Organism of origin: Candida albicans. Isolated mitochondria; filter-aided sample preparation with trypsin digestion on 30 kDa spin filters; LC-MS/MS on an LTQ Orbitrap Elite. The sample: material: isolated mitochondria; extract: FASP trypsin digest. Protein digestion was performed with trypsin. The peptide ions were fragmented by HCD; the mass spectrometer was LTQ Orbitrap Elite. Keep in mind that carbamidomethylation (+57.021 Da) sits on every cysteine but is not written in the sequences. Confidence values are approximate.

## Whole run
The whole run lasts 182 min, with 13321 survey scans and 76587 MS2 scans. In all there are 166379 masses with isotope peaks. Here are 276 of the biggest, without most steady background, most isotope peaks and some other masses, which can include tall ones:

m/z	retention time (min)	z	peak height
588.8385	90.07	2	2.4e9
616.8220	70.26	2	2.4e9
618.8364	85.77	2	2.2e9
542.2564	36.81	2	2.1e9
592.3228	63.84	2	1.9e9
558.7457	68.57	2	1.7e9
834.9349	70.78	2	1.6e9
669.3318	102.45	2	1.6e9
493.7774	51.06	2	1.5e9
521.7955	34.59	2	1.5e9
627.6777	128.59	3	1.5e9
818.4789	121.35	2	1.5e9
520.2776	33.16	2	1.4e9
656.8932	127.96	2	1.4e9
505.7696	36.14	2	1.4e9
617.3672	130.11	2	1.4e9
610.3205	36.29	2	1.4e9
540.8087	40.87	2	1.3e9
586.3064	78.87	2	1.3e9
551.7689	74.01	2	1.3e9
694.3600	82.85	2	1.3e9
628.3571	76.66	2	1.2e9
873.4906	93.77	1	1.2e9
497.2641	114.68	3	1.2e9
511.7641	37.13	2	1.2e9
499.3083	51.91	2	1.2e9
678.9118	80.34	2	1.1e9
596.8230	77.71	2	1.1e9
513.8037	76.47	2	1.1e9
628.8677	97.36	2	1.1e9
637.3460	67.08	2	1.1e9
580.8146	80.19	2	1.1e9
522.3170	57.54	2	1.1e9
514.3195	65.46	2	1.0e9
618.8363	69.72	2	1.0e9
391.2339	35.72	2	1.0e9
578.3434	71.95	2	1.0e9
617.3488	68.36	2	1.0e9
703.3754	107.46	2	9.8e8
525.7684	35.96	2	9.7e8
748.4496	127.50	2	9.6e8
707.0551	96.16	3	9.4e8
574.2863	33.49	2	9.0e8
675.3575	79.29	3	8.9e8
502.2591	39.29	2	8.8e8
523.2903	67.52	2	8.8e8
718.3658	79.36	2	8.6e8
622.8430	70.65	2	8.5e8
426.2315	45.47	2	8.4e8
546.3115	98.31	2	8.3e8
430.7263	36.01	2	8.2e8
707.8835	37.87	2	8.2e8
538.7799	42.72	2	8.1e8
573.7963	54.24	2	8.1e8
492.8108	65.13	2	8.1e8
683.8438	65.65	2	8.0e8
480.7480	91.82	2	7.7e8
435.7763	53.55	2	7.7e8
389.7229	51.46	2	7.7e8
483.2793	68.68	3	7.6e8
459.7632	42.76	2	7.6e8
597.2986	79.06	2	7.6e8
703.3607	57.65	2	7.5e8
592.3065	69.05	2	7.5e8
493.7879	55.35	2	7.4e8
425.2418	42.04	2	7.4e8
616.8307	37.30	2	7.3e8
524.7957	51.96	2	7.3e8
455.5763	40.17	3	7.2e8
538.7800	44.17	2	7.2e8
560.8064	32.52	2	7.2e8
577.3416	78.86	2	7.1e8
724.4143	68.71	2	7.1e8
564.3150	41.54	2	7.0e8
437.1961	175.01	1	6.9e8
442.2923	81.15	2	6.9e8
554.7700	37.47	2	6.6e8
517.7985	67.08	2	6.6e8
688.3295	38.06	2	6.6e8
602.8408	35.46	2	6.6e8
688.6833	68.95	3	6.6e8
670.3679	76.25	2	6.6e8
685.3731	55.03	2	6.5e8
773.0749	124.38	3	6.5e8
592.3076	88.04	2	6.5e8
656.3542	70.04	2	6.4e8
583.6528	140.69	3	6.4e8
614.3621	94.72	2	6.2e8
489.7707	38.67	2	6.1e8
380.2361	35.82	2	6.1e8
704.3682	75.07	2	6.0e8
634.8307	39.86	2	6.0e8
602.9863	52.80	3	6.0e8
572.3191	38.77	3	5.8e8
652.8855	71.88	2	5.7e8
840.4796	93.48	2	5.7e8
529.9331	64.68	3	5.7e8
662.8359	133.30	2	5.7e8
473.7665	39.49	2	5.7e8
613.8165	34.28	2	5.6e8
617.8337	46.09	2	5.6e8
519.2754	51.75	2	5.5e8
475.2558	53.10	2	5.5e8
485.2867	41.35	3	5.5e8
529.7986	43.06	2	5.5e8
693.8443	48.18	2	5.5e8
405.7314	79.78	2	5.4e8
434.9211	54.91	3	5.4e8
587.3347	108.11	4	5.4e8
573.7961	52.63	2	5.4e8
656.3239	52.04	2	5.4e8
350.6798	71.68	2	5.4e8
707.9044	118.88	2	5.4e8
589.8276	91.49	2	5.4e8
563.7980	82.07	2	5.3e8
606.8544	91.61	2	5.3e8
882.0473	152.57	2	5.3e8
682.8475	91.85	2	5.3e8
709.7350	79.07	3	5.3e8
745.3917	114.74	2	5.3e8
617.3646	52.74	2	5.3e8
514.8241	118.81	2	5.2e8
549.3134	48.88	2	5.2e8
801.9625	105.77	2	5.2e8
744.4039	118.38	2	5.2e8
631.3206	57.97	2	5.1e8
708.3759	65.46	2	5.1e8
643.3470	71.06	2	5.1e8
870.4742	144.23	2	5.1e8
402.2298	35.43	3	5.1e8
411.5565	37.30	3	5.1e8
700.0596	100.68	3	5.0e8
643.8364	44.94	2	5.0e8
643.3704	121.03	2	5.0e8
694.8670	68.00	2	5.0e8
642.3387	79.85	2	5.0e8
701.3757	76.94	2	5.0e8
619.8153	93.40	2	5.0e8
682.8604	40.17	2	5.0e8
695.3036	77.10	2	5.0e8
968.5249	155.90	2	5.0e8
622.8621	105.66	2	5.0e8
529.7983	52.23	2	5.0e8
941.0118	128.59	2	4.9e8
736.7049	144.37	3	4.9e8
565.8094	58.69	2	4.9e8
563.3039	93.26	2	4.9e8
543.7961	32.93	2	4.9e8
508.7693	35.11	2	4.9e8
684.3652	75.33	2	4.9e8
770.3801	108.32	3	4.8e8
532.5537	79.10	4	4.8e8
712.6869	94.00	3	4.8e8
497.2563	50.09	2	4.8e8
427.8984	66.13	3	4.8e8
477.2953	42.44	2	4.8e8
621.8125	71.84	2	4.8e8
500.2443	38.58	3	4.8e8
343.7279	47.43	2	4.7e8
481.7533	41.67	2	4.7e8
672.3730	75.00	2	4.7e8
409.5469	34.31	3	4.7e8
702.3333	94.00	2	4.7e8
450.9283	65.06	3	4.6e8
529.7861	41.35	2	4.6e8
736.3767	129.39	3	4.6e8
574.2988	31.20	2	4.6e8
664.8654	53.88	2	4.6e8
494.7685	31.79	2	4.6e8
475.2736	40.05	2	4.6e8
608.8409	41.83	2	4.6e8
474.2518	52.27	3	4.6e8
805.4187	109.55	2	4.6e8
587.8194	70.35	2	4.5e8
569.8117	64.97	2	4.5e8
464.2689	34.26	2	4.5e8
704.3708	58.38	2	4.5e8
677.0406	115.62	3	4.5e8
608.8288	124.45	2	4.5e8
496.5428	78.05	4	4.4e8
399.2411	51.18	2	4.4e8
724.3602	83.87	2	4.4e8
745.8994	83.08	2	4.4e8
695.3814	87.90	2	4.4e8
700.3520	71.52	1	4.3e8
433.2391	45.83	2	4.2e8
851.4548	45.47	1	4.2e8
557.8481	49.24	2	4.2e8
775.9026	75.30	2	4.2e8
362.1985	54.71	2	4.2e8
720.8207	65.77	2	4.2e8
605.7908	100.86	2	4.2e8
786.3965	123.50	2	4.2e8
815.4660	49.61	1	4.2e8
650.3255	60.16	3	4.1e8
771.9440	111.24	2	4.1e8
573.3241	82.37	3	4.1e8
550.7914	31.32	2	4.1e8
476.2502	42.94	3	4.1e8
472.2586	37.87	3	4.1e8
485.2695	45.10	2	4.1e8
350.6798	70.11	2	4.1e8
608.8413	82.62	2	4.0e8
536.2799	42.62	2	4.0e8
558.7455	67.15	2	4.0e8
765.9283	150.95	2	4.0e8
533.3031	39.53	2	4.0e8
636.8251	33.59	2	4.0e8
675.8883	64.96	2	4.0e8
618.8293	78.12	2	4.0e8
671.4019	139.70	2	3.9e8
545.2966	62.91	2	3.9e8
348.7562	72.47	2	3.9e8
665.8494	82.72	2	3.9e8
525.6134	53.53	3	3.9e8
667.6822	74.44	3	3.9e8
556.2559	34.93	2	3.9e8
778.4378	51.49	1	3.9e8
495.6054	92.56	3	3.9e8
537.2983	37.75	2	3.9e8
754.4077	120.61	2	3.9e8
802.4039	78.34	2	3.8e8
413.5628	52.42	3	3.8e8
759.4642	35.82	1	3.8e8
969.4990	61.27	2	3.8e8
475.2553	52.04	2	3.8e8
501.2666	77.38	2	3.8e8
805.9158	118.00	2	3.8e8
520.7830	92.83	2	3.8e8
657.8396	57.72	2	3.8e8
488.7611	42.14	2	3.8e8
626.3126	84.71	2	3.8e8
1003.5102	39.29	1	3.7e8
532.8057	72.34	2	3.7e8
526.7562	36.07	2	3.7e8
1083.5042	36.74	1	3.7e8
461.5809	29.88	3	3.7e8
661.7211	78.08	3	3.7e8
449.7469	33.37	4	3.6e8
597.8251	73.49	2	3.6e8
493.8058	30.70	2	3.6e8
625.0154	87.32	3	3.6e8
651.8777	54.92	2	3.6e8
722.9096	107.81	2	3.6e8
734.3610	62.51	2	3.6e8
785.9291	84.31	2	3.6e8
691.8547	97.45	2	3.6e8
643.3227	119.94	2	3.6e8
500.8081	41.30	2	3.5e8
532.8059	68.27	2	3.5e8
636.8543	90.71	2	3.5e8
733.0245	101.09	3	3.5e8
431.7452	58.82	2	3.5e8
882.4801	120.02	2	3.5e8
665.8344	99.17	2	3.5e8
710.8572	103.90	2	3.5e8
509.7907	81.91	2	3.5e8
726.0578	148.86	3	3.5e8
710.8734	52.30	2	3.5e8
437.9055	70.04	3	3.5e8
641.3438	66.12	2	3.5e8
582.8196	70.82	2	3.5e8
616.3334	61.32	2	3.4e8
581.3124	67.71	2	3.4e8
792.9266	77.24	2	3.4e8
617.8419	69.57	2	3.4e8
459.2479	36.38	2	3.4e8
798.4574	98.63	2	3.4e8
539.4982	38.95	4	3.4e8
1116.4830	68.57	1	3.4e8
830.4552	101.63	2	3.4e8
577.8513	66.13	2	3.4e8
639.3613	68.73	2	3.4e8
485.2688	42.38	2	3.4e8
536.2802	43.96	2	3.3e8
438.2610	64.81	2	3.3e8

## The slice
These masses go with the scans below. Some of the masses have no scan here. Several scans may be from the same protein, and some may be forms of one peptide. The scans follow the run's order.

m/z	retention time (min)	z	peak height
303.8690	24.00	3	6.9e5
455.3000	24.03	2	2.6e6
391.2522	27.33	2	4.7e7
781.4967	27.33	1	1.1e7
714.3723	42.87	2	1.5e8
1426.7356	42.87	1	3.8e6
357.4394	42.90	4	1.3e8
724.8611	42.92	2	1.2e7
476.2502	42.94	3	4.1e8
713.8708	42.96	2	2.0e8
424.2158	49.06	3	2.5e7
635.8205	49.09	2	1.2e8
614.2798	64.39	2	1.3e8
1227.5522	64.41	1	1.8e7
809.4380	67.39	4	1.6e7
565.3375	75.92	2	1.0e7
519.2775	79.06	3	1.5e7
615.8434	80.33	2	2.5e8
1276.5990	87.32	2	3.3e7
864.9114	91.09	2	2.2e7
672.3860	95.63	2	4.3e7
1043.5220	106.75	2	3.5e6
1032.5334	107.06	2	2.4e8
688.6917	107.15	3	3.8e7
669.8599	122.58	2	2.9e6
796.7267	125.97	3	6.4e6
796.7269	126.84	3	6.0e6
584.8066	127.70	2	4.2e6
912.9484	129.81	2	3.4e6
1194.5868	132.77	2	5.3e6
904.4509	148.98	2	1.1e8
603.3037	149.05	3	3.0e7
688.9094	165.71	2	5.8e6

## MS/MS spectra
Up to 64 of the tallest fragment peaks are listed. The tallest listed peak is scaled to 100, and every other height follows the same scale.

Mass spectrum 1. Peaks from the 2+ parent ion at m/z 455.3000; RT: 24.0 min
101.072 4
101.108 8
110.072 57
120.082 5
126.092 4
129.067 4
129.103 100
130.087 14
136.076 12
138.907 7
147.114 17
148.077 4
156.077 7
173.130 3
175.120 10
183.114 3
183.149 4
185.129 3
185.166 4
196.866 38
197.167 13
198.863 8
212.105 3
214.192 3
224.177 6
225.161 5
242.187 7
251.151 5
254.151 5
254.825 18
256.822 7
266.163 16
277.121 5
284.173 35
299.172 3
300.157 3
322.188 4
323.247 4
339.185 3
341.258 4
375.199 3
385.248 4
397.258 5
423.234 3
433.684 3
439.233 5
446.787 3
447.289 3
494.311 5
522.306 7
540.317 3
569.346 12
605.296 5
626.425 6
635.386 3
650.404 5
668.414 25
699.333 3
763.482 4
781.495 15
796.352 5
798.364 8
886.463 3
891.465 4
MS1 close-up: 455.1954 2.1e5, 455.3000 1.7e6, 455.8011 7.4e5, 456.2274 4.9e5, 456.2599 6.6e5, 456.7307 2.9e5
Identified fragments: 101.11 is a1, 110.07 is imm H, 129.10 is y1-H2O, 130.09 is y1-NH3, 147.11 is y1, 214.19 is a2, 224.18 is b2-H2O, 225.16 is b2-NH3, 242.19 is b2, 266.16 is y2-H2O, 284.17 is y2, 322.19 is internal-AIH, 323.25 is b3-H2O, 341.26 is b3, 385.25 is internal-LVTA, 397.26 is y3, 423.23 is internal-TAIH, 446.79 is precursor-NH3²⁺, 447.29 is precursor-NH3²⁺ iso1, 569.35 is y5, 626.43 is b6, 650.40 is y6-H2O, 668.41 is y6, 763.48 is b7, 781.50 is y7
Suggested sequence: KLVTAIHK
Est. probability: 99%

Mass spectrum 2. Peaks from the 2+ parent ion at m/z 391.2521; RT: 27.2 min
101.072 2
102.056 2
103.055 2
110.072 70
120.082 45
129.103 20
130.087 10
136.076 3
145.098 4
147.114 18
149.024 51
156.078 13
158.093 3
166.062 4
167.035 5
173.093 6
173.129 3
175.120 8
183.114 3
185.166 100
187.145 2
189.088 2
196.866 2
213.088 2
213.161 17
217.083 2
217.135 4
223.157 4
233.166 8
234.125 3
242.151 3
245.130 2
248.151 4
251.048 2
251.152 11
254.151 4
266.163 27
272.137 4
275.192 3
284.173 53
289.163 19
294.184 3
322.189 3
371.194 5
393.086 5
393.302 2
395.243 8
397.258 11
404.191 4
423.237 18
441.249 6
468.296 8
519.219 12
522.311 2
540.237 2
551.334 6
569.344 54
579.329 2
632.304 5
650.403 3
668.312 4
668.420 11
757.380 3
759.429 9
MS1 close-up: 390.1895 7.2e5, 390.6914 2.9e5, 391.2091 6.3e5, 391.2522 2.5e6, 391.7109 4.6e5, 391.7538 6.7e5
Compared with scan 1, this peptide measures about 128.10 Da lighter. The peaks in common include that scan's y1, y2, y3, y5 and y6. Moved by the same mass: scan 1's b3 to 213.16 (b2 here).
Identified fragments: 110.07 is imm H, 129.10 is y1-H2O, 130.09 is y1-NH3, 145.10 is internal-TA-CO, 147.11 is y1, 173.09 is internal-TA, 185.17 is a2, 213.16 is b2, 223.16 is internal-IH-CO, 251.15 is internal-IH, 266.16 is y2-H2O, 284.17 is y2, 322.19 is internal-AIH, 397.26 is y3, 423.24 is internal-TAIH, 468.30 is y4, 551.33 is y5-H2O, 569.34 is y5, 650.40 is y6-H2O, 668.42 is y6
Suggested sequence: LVTAIHK
Est. probability: 99%

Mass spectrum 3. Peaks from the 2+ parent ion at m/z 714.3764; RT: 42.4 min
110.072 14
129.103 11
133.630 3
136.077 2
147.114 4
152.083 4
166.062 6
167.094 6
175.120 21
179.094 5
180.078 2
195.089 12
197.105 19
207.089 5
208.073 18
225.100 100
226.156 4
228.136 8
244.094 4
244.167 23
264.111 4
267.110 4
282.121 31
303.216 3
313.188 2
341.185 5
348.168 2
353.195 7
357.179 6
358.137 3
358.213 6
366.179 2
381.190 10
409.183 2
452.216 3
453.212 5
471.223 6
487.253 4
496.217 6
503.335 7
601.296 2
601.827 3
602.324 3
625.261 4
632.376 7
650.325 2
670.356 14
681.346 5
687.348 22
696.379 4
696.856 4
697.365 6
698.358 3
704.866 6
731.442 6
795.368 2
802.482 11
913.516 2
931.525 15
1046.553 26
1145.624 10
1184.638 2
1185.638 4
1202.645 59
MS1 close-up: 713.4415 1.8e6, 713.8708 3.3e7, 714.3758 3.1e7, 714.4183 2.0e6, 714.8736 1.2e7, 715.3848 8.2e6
Identified fragments: 110.07 is imm H, 167.09 is internal-HG-CO, 175.12 is y1, 195.09 is internal-HG, 197.11 is a2, 207.09 is b2-H2O, 225.10 is b2, 264.11 is b3-H2O, 282.12 is b3, 303.22 is y2, 353.20 is a4, 381.19 is b4, 409.18 is internal-HGVD, 496.22 is b5, 503.34 is y4, 601.83 is y11²⁺, 602.32 is y11²⁺ iso1, 625.26 is b6, 632.38 is y5, 670.36 is y12²⁺, 704.87 is precursor-H2O²⁺, 731.44 is y6, 795.37 is b8, 802.48 is y7, 913.52 is y8-H2O, 931.53 is y8, 1046.55 is y9, 1145.62 is y10, 1184.64 is y11-H2O, 1185.64 is y11-H2O iso1, 1202.65 is y11
Suggested sequence: SHGVDEAVESLKR isolated at M+1
Est. probability: 99%

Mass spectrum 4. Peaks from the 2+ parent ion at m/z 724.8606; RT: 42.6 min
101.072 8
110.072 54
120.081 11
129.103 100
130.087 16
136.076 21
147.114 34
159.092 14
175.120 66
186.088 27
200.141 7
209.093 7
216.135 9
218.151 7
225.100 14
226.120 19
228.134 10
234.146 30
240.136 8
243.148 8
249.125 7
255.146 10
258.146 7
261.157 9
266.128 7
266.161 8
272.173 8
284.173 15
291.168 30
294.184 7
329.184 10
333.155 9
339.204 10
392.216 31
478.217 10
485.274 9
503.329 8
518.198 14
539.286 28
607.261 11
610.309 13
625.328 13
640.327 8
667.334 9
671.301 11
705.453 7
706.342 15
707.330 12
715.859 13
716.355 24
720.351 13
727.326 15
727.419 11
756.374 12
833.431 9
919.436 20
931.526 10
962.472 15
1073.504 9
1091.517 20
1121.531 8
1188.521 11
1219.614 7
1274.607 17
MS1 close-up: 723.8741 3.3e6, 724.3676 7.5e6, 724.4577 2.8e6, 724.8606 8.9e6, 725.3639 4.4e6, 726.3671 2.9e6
Identified fragments: 110.07 is imm H, 120.08 is imm F, 129.10 is y1-H2O, 130.09 is y1-NH3, 147.11 is y1, 159.09 is imm W, 216.14 is y2-H2O, 234.15 is y2, 392.22 is y4, 478.22 is b4, 715.86 is precursor-H2O²⁺, 716.36 is precursor-NH3²⁺
Suggested sequence: WGFSGGRATHGTSK
Est. probability: 30%
Lower-ranked matches: SHGVDEAVESLKR plus a sodium ion in place of a proton (+21.982 Da), site not determined (15%)

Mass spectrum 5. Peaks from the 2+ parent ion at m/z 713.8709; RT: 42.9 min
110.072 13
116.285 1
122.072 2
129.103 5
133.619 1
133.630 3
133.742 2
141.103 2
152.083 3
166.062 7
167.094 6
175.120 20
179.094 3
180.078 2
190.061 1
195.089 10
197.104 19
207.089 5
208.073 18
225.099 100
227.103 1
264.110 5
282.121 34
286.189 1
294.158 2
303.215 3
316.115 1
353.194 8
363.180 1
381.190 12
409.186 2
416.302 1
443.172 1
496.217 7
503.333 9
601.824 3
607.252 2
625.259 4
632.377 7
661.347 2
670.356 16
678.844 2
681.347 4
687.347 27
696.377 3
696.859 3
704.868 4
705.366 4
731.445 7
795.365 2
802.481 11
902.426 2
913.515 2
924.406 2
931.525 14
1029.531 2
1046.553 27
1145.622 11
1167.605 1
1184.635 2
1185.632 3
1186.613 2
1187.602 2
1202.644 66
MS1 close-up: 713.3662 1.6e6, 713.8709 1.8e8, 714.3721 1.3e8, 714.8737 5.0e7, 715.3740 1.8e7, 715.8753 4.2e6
Identified fragments: 110.07 is imm H, 167.09 is internal-HG-CO, 175.12 is y1, 195.09 is internal-HG, 197.10 is a2, 207.09 is b2-H2O, 225.10 is b2, 264.11 is b3-H2O, 282.12 is b3, 286.19 is y2-NH3, 294.16 is internal-HGV, 303.22 is y2, 316.12 is internal-DEA, 353.19 is a4, 363.18 is b4-H2O, 381.19 is b4, 409.19 is internal-HGVD, 416.30 is y3, 496.22 is b5, 503.33 is y4, 601.82 is y11²⁺, 607.25 is b6-H2O, 625.26 is b6, 632.38 is y5, 661.35 is y12-H2O²⁺, 670.36 is y12²⁺, 704.87 is precursor-H2O²⁺, 705.37 is precursor-H2O²⁺ iso1, 731.45 is y6, 795.37 is b8, 802.48 is y7, 913.52 is y8-H2O, 924.41 is b9, 931.53 is y8, 1029.53 is y9-NH3, 1046.55 is y9, 1145.62 is y10, 1184.64 is y11-H2O, 1202.64 is y11
Suggested sequence: SHGVDEAVESLKR
Est. probability: 99%

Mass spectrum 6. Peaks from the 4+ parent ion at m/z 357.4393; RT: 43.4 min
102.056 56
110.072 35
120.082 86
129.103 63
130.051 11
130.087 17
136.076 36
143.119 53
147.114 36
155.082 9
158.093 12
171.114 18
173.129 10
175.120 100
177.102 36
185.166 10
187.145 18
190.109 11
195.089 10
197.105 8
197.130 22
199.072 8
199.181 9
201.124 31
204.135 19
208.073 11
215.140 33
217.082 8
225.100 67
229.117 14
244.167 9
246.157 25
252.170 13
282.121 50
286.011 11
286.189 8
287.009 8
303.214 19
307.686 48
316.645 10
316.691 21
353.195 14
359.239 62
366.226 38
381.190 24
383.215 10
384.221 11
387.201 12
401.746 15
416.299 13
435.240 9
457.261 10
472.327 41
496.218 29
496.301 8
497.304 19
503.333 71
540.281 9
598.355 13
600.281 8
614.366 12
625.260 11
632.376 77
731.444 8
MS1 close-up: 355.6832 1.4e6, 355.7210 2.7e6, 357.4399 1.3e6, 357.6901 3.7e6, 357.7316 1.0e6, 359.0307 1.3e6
Same neutral mass as scan 5, in a different charge state and at about the same time. Shared peaks include that scan's b5, b6, y1, y2, y3, y4, y5 and y6.
Identified fragments: 102.06 is imm E, 110.07 is imm H, 143.12 is internal-AV-CO, 158.09 is y1-NH3, 171.11 is internal-AV, 173.13 is internal-SL-CO, 175.12 is y1, 195.09 is internal-HG, 197.11 is a2, 199.07 is internal-ES-H2O, 201.12 is internal-SL, 217.08 is internal-ES, 225.10 is b2, 229.12 is internal-VE, 252.17 is y4²⁺, 282.12 is b3, 286.19 is y2-NH3, 303.21 is y2, 307.69 is y5-H2O²⁺, 316.69 is y5²⁺, 353.20 is a4, 366.23 is y6²⁺, 381.19 is b4, 401.75 is y7²⁺, 416.30 is y3, 457.26 is y8-H2O²⁺, 496.22 is b5, 503.33 is y4, 614.37 is y5-H2O, 625.26 is b6, 632.38 is y5, 731.44 is y6
Suggested sequence: SHGVDEAVESLKR
Est. probability: 99%

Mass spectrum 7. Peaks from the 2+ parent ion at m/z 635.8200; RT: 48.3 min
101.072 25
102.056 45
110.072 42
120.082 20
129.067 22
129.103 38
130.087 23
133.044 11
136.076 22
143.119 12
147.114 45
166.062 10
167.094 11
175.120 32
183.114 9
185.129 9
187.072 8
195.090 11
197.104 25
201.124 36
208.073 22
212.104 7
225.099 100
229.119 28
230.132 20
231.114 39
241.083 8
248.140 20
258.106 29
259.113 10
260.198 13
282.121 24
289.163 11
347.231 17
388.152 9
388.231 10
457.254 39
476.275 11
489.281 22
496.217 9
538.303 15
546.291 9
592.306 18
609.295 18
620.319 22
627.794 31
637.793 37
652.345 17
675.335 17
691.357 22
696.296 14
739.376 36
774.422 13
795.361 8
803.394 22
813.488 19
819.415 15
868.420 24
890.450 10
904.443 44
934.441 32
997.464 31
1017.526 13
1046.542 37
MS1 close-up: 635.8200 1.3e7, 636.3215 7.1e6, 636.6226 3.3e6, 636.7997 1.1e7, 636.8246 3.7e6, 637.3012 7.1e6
Compared with scan 5, the neutral mass is about 156.10 Da lighter. Recurring here: scan 5's b2, b3, b5 and b8. Moved by the same mass: that scan's y2 to 147.11 (y1 here), y3 to 260.20 (y2 here), y4 to 347.23 (y3 here), y5 to 476.28 (y4 here), y9 to 890.45 (y8 here).
Identified fragments: 102.06 is imm E, 110.07 is imm H, 129.10 is y1-H2O, 130.09 is y1-NH3, 147.11 is y1, 197.10 is a2, 225.10 is b2, 260.20 is y2, 282.12 is b3, 347.23 is y3, 476.28 is y4, 496.22 is b5, 592.31 is y11²⁺, 696.30 is b7, 795.36 is b8, 890.45 is y8, 1046.54 is y10
Suggested sequence: SHGVDEAVESLK
Est. probability: 99%

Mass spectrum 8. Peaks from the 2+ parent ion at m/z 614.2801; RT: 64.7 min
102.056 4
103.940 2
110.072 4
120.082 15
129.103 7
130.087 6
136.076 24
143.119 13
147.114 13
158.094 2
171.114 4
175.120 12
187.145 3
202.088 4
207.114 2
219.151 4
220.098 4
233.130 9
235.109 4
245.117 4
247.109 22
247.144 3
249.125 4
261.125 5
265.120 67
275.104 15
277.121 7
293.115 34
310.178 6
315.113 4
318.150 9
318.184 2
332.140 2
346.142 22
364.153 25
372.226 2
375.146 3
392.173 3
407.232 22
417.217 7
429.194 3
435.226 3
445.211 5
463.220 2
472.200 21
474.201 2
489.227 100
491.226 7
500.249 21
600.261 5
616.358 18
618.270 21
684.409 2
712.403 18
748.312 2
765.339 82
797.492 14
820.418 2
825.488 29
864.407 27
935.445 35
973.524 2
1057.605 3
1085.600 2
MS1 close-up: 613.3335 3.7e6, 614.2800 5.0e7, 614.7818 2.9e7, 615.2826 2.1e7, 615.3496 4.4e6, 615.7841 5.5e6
Identified fragments: 102.06 is a1, 120.08 is imm F, 136.08 is imm Y, 143.12 is internal-AV-CO, 158.09 is y1-NH3, 171.11 is internal-AV, 175.12 is y1, 207.11 is internal-YA-CO, 219.15 is internal-VF-CO, 235.11 is internal-YA, 247.14 is internal-VF, 249.13 is internal-FE-CO, 265.12 is a2, 275.10 is b2-H2O, 277.12 is internal-FE, 293.12 is b2, 315.11 is internal-PGC, 318.18 is internal-AVF, 346.14 is b3-H2O, 364.15 is b3, 375.15 is y3-NH3, 392.17 is y3, 435.23 is a4, 445.21 is b4-H2O, 463.22 is b4, 472.20 is y4-NH3, 489.23 is y4, 600.26 is y5-H2O, 618.27 is y5, 748.31 is y6-NH3, 765.34 is y6, 864.41 is y7, 935.45 is y8
Suggested sequence: EYAVFEPGCR
Est. probability: 99%

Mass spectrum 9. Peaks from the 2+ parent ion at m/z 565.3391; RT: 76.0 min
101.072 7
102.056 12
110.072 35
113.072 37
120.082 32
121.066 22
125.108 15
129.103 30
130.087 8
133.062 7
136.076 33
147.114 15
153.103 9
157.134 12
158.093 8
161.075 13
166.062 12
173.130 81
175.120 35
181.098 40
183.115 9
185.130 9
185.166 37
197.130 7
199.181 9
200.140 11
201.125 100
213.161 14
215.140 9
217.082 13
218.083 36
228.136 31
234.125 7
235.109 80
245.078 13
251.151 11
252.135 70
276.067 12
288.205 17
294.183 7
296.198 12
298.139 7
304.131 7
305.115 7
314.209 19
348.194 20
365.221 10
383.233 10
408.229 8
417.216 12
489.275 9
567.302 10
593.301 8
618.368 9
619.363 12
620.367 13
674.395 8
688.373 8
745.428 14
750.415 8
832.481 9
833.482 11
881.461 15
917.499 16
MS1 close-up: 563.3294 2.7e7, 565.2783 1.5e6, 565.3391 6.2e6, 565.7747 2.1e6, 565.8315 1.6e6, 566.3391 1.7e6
Identified fragments: 101.07 is imm Q, 158.09 is y1-NH3, 173.13 is a2, 175.12 is y1, 183.12 is b2-H2O, 201.13 is b2, 288.21 is y2, 296.20 is b3-H2O, 314.21 is b3, 745.43 is y6
Suggested sequence: TVIAQKNSIR
Est. probability: 80%

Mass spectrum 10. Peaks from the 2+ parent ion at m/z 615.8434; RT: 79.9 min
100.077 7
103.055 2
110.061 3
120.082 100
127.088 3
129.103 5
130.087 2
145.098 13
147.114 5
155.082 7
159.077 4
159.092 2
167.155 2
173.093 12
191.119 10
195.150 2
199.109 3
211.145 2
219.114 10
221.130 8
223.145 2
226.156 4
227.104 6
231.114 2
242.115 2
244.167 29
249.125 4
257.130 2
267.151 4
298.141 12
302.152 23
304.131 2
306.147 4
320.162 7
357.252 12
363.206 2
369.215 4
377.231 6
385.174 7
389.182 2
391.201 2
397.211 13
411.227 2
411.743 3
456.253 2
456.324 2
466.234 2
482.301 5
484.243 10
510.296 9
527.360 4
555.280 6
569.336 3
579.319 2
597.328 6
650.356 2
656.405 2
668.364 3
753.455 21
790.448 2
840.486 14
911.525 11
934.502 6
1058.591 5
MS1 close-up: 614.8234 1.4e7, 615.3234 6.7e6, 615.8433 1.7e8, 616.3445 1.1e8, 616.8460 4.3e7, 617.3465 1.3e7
Identified fragments: 120.08 is imm F, 129.10 is y1-H2O, 130.09 is y1-NH3, 145.10 is a2, 147.11 is y1, 155.08 is b2-H2O, 159.08 is internal-AS, 173.09 is b2, 191.12 is internal-FA-CO, 199.11 is internal-PE-CO, 211.15 is internal-LP, 219.11 is internal-FA, 221.13 is internal-TF-CO, 226.16 is y2-H2O, 227.10 is internal-PE, 231.11 is internal-TF-H2O, 244.17 is y2, 249.13 is internal-TF, 298.14 is internal-PEA, 302.15 is b3-H2O, 306.15 is internal-FAS, 320.16 is b3, 357.25 is y3, 363.21 is a4, 377.23 is y7²⁺, 385.17 is internal-ASPE, 391.20 is b4, 397.21 is internal-PEAV, 411.74 is y8-H2O²⁺, 456.32 is y4, 510.30 is internal-PEAVL, 527.36 is y5, 656.41 is y6, 753.46 is y7, 840.49 is y8, 911.53 is y9, 1058.59 is y10
Suggested sequence: ATFASPEAVLPK
Est. probability: 99%

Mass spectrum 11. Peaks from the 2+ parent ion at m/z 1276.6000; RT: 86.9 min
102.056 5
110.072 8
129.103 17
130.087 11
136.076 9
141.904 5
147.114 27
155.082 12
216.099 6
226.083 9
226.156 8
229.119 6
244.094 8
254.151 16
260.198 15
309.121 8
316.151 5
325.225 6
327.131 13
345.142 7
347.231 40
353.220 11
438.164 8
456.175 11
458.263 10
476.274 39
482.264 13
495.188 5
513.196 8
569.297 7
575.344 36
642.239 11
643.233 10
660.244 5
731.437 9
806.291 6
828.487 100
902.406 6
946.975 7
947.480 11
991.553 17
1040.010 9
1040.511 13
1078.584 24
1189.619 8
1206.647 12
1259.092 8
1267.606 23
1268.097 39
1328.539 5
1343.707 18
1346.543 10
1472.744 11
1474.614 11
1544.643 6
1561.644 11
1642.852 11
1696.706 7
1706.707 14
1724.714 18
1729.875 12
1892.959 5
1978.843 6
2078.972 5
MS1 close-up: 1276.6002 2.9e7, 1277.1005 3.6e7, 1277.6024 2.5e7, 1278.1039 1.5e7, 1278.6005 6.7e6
Identified fragments: 102.06 is a1, 110.07 is imm H, 129.10 is y1-H2O, 130.09 is y1-NH3, 136.08 is imm Y, 147.11 is y1, 155.08 is internal-PG, 216.10 is a2, 226.08 is b2-H2O, 229.12 is internal-VE, 244.09 is b2, 254.15 is internal-PGV, 260.20 is y2, 316.15 is internal-VES, 327.13 is b3-H2O, 345.14 is b3, 347.23 is y3, 353.22 is internal-PGVV, 456.18 is b4-H2O, 458.26 is y4-H2O, 476.27 is y4, 482.26 is internal-PGVVE, 513.20 is b5-H2O, 569.30 is internal-PGVVES, 575.34 is y5, 642.24 is b6-H2O, 731.44 is y7, 806.29 is b7-NH3, 828.49 is y8, 946.98 is y17²⁺, 947.48 is y17²⁺ iso1, 991.55 is y9, 1040.01 is y19²⁺, 1040.51 is y19²⁺ iso1, 1078.58 is y10, 1189.62 is y11-NH3, 1206.65 is y11, 1268.10 is precursor-NH3²⁺, 1328.54 is b12-H2O, 1343.71 is y12, 1472.74 is y13, 1474.61 is b13, 1561.64 is b14, 1642.85 is y15, 1706.71 is b15-H2O, 1724.71 is b15, 1729.88 is y16, 1892.96 is y17
Suggested sequence: ENTEGEYSGLEHQSYPGVVESLK
Est. probability: 99%

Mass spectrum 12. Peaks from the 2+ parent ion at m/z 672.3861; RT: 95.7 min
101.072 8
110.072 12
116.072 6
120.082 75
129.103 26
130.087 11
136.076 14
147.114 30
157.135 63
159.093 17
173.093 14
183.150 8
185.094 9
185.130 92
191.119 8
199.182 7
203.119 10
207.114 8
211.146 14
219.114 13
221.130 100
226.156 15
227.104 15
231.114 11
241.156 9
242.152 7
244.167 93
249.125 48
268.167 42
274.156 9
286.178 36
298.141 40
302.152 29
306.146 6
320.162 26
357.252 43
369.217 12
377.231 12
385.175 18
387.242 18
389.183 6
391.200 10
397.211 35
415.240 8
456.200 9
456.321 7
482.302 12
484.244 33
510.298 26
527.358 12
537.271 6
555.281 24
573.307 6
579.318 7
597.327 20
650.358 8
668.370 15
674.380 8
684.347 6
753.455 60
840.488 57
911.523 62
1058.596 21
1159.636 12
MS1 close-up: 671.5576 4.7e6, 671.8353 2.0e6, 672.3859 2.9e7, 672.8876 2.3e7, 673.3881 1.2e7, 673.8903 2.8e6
Against scan 10, this peptide measures about 113.09 Da heavier. The peaks in common include scan 10's y3, y4, y5, y7, y7²⁺, y8, y9 and y10. Shifted by that mass: that scan's b2 to 286.18 (b3 here).
Identified fragments: 120.08 is imm F, 129.10 is y1-H2O, 130.09 is y1-NH3, 147.11 is y1, 157.14 is a2, 173.09 is internal-AT, 183.15 is internal-LP-CO, 185.09 is internal-SP, 185.13 is b2, 191.12 is internal-FA-CO, 211.15 is internal-LP, 219.11 is internal-FA, 221.13 is internal-TF-CO, 226.16 is y2-H2O, 227.10 is internal-PE, 231.11 is internal-TF-H2O, 244.17 is y2, 249.13 is internal-TF, 268.17 is b3-H2O, 286.18 is b3, 298.14 is internal-PEA, 302.15 is internal-ATF-H2O, 306.15 is internal-FAS, 320.16 is internal-ATF, 357.25 is y3, 377.23 is y7²⁺, 385.18 is internal-ASPE, 391.20 is internal-ATFA, 397.21 is internal-PEAV, 415.24 is b4-H2O, 456.32 is y4, 510.30 is internal-PEAVL, 527.36 is y5, 573.31 is b6-H2O, 753.46 is y7, 840.49 is y8, 911.52 is y9, 1058.60 is y10, 1159.64 is y11
Suggested sequence: LATFASPEAVLPK
Est. probability: 99%

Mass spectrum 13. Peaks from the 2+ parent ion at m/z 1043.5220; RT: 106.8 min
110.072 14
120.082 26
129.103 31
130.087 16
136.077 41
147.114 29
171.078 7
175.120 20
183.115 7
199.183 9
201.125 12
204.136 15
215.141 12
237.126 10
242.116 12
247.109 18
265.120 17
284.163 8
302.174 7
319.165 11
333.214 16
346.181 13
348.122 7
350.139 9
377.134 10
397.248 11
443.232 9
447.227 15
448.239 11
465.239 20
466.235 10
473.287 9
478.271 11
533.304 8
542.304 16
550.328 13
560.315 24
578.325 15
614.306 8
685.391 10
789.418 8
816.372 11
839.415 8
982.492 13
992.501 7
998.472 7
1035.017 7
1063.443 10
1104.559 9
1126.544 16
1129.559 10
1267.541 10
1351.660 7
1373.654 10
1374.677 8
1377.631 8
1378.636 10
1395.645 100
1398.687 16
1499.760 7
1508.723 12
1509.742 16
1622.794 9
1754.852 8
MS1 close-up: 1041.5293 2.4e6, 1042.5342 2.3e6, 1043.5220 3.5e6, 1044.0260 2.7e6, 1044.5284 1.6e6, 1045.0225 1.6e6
Identified fragments: 129.10 is y1-H2O, 130.09 is y1-NH3, 136.08 is imm Y, 147.11 is y1, 183.12 is internal-TV-H2O, 201.13 is internal-TV, 215.14 is internal-TL, 237.13 is a2, 247.11 is b2-H2O, 265.12 is b2, 284.16 is internal-TVT-H2O, 302.17 is internal-TVT, 333.21 is y3, 346.18 is b3-H2O, 447.23 is b4-H2O, 448.24 is y4, 465.24 is b4, 550.33 is a5, 560.32 is b5-H2O, 578.33 is b5, 998.47 is y9, 1035.02 is precursor-NH3²⁺, 1126.54 is y11, 1377.63 is y14-H2O, 1378.64 is y14-NH3, 1395.65 is y14, 1508.72 is y15
Suggested sequence: YTVTLIPGDGAGQEITDSVK, carrying a sodium ion in place of a proton (+21.982 Da) at an undetermined site
Est. probability: 40%

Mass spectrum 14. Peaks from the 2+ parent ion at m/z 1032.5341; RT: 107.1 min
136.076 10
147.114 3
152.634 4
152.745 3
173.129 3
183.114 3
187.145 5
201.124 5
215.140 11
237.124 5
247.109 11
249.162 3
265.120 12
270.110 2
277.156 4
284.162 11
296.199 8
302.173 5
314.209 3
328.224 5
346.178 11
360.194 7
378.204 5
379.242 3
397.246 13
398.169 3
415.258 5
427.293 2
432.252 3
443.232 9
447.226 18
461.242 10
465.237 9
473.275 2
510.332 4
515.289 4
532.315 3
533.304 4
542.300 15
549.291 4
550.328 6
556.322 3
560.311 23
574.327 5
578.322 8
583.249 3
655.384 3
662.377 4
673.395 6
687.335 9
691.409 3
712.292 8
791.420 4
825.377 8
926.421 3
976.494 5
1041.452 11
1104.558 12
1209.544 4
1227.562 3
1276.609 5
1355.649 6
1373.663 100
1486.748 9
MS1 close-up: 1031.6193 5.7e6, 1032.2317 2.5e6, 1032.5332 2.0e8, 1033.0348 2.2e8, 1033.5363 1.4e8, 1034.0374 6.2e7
Identified fragments: 136.08 is imm Y, 147.11 is y1, 173.13 is internal-TV-CO, 183.11 is internal-TV-H2O, 187.15 is internal-TL-CO, 201.12 is internal-TV, 215.14 is internal-TL, 237.12 is a2, 247.11 is b2-H2O, 265.12 is b2, 270.11 is internal-PGD, 284.16 is internal-TVT-H2O, 296.20 is internal-VTL-H2O, 302.17 is internal-TVT, 314.21 is internal-VTL, 328.22 is internal-TLI, 346.18 is b3-H2O, 398.17 is internal-PGDGA, 415.26 is internal-TVTL, 427.29 is internal-VTLI, 447.23 is b4-H2O, 465.24 is b4, 549.29 is y5, 550.33 is a5, 560.31 is b5-H2O, 578.32 is b5, 662.38 is y6, 673.40 is b6-H2O, 687.34 is y14²⁺, 691.41 is b6, 791.42 is y7, 976.49 is y9, 1104.56 is y11, 1276.61 is y13, 1355.65 is y14-H2O, 1373.66 is y14, 1486.75 is y15
Suggested sequence: YTVTLIPGDGAGQEITDSVK
Est. probability: 99%

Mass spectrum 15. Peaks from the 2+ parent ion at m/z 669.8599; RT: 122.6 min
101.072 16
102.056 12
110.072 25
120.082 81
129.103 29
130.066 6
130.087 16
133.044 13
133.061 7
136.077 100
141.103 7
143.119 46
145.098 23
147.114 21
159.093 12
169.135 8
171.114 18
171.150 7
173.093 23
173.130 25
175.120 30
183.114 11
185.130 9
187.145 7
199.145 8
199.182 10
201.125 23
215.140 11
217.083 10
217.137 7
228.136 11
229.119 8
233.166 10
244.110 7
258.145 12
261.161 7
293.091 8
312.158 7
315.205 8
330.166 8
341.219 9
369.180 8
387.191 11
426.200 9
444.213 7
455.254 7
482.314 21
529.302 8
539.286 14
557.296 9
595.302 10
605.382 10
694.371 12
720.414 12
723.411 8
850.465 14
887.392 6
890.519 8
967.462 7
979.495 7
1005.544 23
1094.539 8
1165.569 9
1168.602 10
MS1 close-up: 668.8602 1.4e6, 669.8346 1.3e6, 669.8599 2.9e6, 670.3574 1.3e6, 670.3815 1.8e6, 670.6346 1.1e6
Identified fragments: 120.08 is imm F, 136.08 is imm Y, 143.12 is a2, 171.11 is b2, 175.12 is y1, 605.38 is y5, 720.41 is y6, 890.52 is y8, 1005.54 is y9, 1168.60 is y10
Suggested sequence: GIYDGIDFALVR
Est. probability: 99%

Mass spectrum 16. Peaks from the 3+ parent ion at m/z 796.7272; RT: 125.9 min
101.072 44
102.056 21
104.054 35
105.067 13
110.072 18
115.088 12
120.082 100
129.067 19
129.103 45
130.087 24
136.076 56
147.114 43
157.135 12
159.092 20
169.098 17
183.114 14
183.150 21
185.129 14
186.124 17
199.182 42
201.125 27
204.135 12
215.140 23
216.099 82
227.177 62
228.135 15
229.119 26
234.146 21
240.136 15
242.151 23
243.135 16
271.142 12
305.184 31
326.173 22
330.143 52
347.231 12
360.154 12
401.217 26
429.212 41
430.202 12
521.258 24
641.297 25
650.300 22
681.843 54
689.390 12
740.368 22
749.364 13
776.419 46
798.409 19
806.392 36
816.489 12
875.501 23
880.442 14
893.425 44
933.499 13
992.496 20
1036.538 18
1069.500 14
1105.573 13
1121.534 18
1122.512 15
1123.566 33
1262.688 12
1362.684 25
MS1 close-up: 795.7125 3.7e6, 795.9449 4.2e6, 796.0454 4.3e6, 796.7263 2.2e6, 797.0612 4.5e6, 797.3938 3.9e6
Identified fragments: 101.07 is imm Q, 102.06 is imm E, 129.10 is y1-H2O, 130.09 is y1-NH3, 147.11 is y1, 159.09 is imm W, 186.12 is y2-H2O, 204.14 is y2, 216.10 is b2, 305.18 is y3, 326.17 is internal-PID, 330.14 is b3, 401.22 is a4, 429.21 is b4, 521.26 is y5, 641.30 is internal-PIDWE, 650.30 is y6, 740.37 is internal-PIDWEV, 806.39 is y8, 893.43 is y9, 992.50 is y10, 1069.50 is b9, 1121.53 is y11
Suggested sequence: SQNVPIDWEVVEVSGVESETGK
Est. probability: 99%
Probably mixed in: VGNPFDEDTFMGAQVSDVQLSK/3 at m/z 795.38, with 234.15 is y2, 271.14 is b3, 347.23 is y3, 689.39 is y6, 776.42 is y7

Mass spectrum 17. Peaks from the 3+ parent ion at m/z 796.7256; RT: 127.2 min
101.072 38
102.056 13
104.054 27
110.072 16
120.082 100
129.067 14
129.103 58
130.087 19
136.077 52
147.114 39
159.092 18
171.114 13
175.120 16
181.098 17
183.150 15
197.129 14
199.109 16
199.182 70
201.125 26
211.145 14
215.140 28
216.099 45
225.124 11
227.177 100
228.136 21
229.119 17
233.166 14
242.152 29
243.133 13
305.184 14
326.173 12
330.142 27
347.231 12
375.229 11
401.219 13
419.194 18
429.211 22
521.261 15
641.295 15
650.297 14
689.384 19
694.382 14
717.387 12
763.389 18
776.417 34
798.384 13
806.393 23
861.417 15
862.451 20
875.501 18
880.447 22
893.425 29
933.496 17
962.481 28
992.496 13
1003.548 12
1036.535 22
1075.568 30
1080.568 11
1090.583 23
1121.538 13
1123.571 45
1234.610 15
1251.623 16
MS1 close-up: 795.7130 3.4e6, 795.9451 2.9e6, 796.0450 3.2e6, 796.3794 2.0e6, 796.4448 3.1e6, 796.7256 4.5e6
The same precursor as scan 16. Recurring here: that scan's y1, y3, y5, y6, y8, y9, y10 and y11.
Identified fragments: 101.07 is imm Q, 102.06 is imm E, 129.10 is y1-H2O, 130.09 is y1-NH3, 147.11 is y1, 159.09 is imm W, 216.10 is b2, 305.18 is y3, 330.14 is b3, 401.22 is a4, 429.21 is b4, 521.26 is y5, 650.30 is y6, 806.39 is y8, 893.43 is y9, 992.50 is y10, 1121.54 is y11
Suggested sequence: SQNVPIDWEVVEVSGVESETGK
Est. probability: 99%
Probably mixed in: LLIQSGVYDQVVEK/2 at m/z 795.94, with 227.18 is b2, 880.45 is y7, 1036.54 is y9, 1123.57 is y10, 1251.62 is y11

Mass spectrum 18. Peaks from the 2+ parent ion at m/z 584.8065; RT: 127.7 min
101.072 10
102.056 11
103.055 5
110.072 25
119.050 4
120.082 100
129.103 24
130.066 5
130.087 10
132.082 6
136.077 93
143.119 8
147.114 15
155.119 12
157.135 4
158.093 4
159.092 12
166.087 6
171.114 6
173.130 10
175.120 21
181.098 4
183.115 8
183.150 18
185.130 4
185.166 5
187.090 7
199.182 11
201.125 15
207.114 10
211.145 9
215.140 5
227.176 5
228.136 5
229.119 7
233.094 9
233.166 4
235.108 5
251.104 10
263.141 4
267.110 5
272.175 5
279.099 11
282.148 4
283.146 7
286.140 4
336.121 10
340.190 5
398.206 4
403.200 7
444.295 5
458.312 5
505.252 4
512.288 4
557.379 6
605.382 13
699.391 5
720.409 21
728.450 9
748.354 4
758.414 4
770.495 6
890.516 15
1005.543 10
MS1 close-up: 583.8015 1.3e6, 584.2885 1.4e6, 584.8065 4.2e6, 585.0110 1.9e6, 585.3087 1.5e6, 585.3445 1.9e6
Relative to scan 15, this peptide measures about 170.11 Da lighter. Recurring here: scan 15's y1, y5, y6, y8 and y9.
Identified fragments: 120.08 is imm F, 136.08 is imm Y, 143.12 is internal-GI-CO, 157.14 is internal-AL-CO, 158.09 is y1-NH3, 171.11 is internal-GI, 175.12 is y1, 185.13 is internal-AL, 201.13 is internal-ID-CO, 229.12 is internal-ID, 251.10 is a2, 279.10 is b2, 286.14 is internal-DGI, 336.12 is b3, 458.31 is y4, 605.38 is y5, 720.41 is y6, 890.52 is y8, 1005.54 is y9
Suggested sequence: YDGIDFALVR
Est. probability: 99%

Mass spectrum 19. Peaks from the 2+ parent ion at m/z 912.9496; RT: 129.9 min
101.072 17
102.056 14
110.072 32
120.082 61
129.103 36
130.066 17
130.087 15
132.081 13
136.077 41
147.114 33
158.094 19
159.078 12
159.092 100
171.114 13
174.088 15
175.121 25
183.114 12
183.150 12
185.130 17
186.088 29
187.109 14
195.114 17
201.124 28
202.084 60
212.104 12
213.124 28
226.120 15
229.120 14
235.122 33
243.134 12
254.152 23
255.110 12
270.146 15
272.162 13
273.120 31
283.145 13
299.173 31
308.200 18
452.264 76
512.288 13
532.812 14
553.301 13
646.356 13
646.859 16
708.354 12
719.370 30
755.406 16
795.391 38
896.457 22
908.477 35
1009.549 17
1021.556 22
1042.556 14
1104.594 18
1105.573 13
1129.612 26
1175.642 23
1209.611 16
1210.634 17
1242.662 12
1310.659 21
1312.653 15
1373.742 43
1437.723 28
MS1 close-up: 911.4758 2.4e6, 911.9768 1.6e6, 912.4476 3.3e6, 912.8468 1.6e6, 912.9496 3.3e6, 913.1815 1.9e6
Identified fragments: 158.09 is y1-NH3, 174.09 is a2, 175.12 is y1, 202.08 is b2, 255.11 is b3-H2O, 270.15 is internal-PTA, 273.12 is b3, 708.35 is y6, 719.37 is y13²⁺, 795.39 is y7, 908.48 is y8, 1021.56 is y9, 1104.59 is y10-CH4SO, 1373.74 is y13-CH4SO, 1437.72 is y13
Suggested sequence: NSANPTAM(ox)ILSSAMMLR isolated at M+1
Est. probability: 98%

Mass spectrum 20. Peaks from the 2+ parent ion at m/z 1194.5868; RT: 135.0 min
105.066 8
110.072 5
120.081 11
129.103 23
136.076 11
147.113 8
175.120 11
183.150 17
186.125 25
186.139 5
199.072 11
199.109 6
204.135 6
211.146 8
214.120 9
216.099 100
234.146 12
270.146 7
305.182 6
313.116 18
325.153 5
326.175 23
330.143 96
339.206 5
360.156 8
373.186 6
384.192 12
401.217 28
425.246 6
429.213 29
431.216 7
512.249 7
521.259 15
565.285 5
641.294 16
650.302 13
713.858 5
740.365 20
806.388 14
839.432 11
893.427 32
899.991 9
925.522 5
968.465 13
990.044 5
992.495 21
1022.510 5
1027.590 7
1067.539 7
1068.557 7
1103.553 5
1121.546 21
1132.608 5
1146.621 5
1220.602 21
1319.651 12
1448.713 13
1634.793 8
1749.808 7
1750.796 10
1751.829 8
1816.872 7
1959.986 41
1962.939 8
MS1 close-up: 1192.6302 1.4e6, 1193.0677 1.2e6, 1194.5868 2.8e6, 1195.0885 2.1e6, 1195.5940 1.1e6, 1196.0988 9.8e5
The same neutral mass as scan 16, at another charge, but 9 min later. Recurring here: that scan's y2, y3, y5, y6, y8, y9, y10 and y11.
Identified fragments: 129.10 is y1-H2O, 147.11 is y1, 183.15 is internal-PI-CO, 186.13 is y2-H2O, 199.07 is b2-NH3, 204.14 is y2, 211.15 is internal-PI, 214.12 is internal-NV, 216.10 is b2, 305.18 is y3, 313.12 is b3-NH3, 326.18 is internal-PID, 330.14 is b3, 401.22 is a4, 429.21 is b4, 512.25 is internal-PIDW, 521.26 is y5, 641.29 is internal-PIDWE, 650.30 is y6, 740.37 is internal-PIDWEV, 806.39 is y8, 893.43 is y9, 992.50 is y10, 1121.55 is y11, 1220.60 is y12, 1319.65 is y13, 1448.71 is y14, 1634.79 is y15, 1749.81 is y16, 1959.99 is y18
Suggested sequence: SQNVPIDWEVVEVSGVESETGK
Est. probability: 99%

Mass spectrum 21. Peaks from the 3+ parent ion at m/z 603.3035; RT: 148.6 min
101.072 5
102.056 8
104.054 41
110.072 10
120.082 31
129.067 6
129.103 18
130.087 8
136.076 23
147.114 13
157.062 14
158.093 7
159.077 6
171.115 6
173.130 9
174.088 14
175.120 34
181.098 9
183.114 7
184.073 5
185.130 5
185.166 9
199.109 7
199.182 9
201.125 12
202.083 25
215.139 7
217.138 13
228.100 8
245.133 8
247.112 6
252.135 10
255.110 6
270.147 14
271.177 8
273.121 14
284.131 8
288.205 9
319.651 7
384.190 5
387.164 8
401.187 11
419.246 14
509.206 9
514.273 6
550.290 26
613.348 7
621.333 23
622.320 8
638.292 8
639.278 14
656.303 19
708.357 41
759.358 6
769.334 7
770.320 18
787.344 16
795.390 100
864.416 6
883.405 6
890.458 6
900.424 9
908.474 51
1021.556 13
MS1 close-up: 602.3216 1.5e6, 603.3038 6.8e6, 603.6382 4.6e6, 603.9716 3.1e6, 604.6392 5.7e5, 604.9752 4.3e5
Identified fragments: 104.05 is imm M, 158.09 is y1-NH3, 159.08 is internal-SA, 171.12 is internal-PT-CO, 173.13 is internal-LS-CO, 174.09 is a2, 175.12 is y1, 181.10 is internal-PT-H2O, 183.11 is internal-LS-H2O, 184.07 is b2-H2O, 199.11 is internal-PT, 201.13 is internal-LS, 202.08 is b2, 217.14 is internal-MI-CO, 245.13 is internal-MI, 252.14 is internal-PTA-H2O, 255.11 is b3-H2O, 270.15 is internal-PTA, 271.18 is y2-NH3, 273.12 is b3, 288.21 is y2, 384.19 is internal-ANPT, 387.16 is b4, 401.19 is internal-PTAM, 419.25 is y3, 514.27 is internal-PTAMI, 550.29 is y4, 638.29 is b7-H2O, 639.28 is b7-NH3, 656.30 is b7, 708.36 is y6, 769.33 is b8-H2O, 770.32 is b8-NH3, 787.34 is b8, 795.39 is y7, 883.41 is b9-NH3, 890.46 is y8-H2O, 900.42 is b9, 908.47 is y8, 1021.56 is y9
Suggested sequence: NSANPTAMILSSAMMLR
Est. probability: 99%

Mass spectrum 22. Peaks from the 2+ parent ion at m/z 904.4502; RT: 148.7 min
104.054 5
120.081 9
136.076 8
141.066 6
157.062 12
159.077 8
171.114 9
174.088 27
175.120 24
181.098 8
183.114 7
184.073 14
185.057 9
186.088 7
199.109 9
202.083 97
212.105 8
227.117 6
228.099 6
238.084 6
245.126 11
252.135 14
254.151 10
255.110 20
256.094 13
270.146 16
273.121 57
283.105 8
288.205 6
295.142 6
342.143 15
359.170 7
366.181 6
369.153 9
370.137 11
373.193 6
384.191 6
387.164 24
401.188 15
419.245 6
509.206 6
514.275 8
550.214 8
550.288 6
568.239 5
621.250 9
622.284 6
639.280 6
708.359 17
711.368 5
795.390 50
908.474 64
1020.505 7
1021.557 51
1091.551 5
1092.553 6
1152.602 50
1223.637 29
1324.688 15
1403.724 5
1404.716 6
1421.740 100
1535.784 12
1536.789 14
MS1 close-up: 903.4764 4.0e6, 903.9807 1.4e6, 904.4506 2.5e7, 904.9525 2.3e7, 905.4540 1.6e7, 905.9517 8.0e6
The same neutral mass as scan 21, at another charge and at about the same time. The peaks in common include that scan's y1, y2, y3, y4, y6, y7, y8 and y9.
Identified fragments: 104.05 is imm M, 141.07 is internal-SA-H2O, 159.08 is internal-SA, 171.11 is internal-PT-CO, 174.09 is a2, 175.12 is y1, 181.10 is internal-PT-H2O, 184.07 is b2-H2O, 185.06 is b2-NH3, 186.09 is internal-AN, 199.11 is internal-PT, 202.08 is b2, 212.11 is internal-NP, 245.13 is a3, 252.14 is internal-PTA-H2O, 255.11 is b3-H2O, 256.09 is b3-NH3, 270.15 is internal-PTA, 273.12 is b3, 288.21 is y2, 359.17 is a4, 369.15 is b4-H2O, 370.14 is b4-NH3, 384.19 is internal-ANPT, 387.16 is b4, 401.19 is internal-PTAM, 419.25 is y3, 514.28 is internal-PTAMI, 550.29 is y4, 568.24 is b6-NH3, 639.28 is b7-NH3, 708.36 is y6, 711.37 is y13²⁺, 795.39 is y7, 908.47 is y8, 1021.56 is y9, 1152.60 is y10, 1223.64 is y11, 1324.69 is y12, 1403.72 is y13-H2O, 1404.72 is y13-NH3, 1421.74 is y13, 1535.78 is y14, 1536.79 is y14 iso1
Suggested sequence: NSANPTAMILSSAMMLR
Est. probability: 99%

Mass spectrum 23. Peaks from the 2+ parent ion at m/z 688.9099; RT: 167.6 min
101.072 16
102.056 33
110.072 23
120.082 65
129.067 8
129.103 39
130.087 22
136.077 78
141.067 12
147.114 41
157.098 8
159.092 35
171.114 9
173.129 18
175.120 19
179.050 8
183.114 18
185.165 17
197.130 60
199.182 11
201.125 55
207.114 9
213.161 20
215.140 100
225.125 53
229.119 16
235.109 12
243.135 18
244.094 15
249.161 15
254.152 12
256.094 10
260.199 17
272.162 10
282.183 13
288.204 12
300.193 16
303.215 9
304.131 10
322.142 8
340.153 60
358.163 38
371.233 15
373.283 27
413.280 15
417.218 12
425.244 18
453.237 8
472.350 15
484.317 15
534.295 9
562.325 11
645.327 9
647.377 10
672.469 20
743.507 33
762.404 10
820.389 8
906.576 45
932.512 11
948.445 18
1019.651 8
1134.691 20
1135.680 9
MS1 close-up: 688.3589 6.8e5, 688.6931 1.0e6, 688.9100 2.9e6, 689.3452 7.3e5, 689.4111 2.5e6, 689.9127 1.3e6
Identified fragments: 102.06 is a1, 129.10 is y1-H2O, 130.09 is y1-NH3, 136.08 is imm Y, 147.11 is y1, 173.13 is internal-SL-CO, 183.11 is internal-SL-H2O, 185.17 is internal-LV-CO, 201.13 is internal-SL, 207.11 is internal-YA-CO, 213.16 is internal-LV, 215.14 is a2, 225.13 is b2-H2O, 229.12 is internal-LD, 235.11 is internal-YA, 243.14 is b2, 254.15 is internal-ASL-H2O, 260.20 is y2, 272.16 is internal-ASL, 282.18 is internal-SLV-H2O, 300.19 is internal-SLV, 304.13 is internal-YAS-H2O, 322.14 is internal-YAS, 340.15 is b3-H2O, 358.16 is b3, 371.23 is internal-ASLV, 373.28 is y3, 413.28 is internal-SLVL, 453.24 is b4-H2O, 472.35 is y4, 672.47 is y6, 743.51 is y7, 906.58 is y8, 1019.65 is y9, 1134.69 is y10
Suggested sequence: ELDIYASLVLIK
Est. probability: 99%

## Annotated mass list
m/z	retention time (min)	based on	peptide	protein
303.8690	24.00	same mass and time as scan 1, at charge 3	KLVTAIHK	IDH1
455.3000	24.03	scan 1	KLVTAIHK	IDH1
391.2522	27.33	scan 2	LVTAIHK	IDH1
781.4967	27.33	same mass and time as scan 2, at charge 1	LVTAIHK	IDH1
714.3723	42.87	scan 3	SHGVDEAVESLKR isolated at M+1	IDH1
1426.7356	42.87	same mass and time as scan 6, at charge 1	SHGVDEAVESLKR	IDH1
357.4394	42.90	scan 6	SHGVDEAVESLKR	IDH1
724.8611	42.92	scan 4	WGFSGGRATHGTSK (only a guess)	-
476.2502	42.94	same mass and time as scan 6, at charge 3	SHGVDEAVESLKR	IDH1
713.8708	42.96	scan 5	SHGVDEAVESLKR	IDH1
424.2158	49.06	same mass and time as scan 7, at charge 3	SHGVDEAVESLK	IDH1
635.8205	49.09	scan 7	SHGVDEAVESLK	IDH1
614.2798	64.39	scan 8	EYAVFEPGCR	IDH1
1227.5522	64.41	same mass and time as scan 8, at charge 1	EYAVFEPGCR	IDH1
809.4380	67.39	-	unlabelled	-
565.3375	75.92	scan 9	TVIAQKNSIR (uncertain)	IDH1, if the peptide is right
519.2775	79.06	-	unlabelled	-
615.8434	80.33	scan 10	ATFASPEAVLPK	IDH1
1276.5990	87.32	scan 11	ENTEGEYSGLEHQSYPGVVESLK	IDH1
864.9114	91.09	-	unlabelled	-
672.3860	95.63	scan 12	LATFASPEAVLPK	IDH1
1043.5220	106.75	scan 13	YTVTLIPGDGAGQEITDSVK plus a sodium ion in place of a proton (+21.982 Da), site not determined (only a guess)	IDH1, if the peptide is right
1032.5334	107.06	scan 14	YTVTLIPGDGAGQEITDSVK	IDH1
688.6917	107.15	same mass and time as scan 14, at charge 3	YTVTLIPGDGAGQEITDSVK	IDH1
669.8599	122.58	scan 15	GIYDGIDFALVR	IDH1
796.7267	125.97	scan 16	SQNVPIDWEVVEVSGVESETGK	IDH1
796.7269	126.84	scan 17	SQNVPIDWEVVEVSGVESETGK	IDH1
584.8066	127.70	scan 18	YDGIDFALVR	IDH1
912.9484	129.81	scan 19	NSANPTAM(ox)ILSSAMMLR isolated at M+1	IDH1
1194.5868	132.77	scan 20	SQNVPIDWEVVEVSGVESETGK	IDH1
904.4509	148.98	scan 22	NSANPTAMILSSAMMLR	IDH1
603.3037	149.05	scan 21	NSANPTAMILSSAMMLR	IDH1
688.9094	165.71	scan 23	ELDIYASLVLIK	IDH1

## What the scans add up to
- Scans 1, 2, 3, 5, 6, 7, 8, 10, 11, 12, 14, 15, 16, 17, 18, 19, 20, 21, 22 and 23: 14 peptides of Isocitrate dehydrogenase [NAD] subunit 1, mitochondrial (IDH1, A0A1D8PEM5). These scans cover residues 15-27, 33-52, 57-91, 118-129, 136-170, 194-201, 282-291 and 301-317 of its 364 residues. Scans 9 and 13 may belong here too.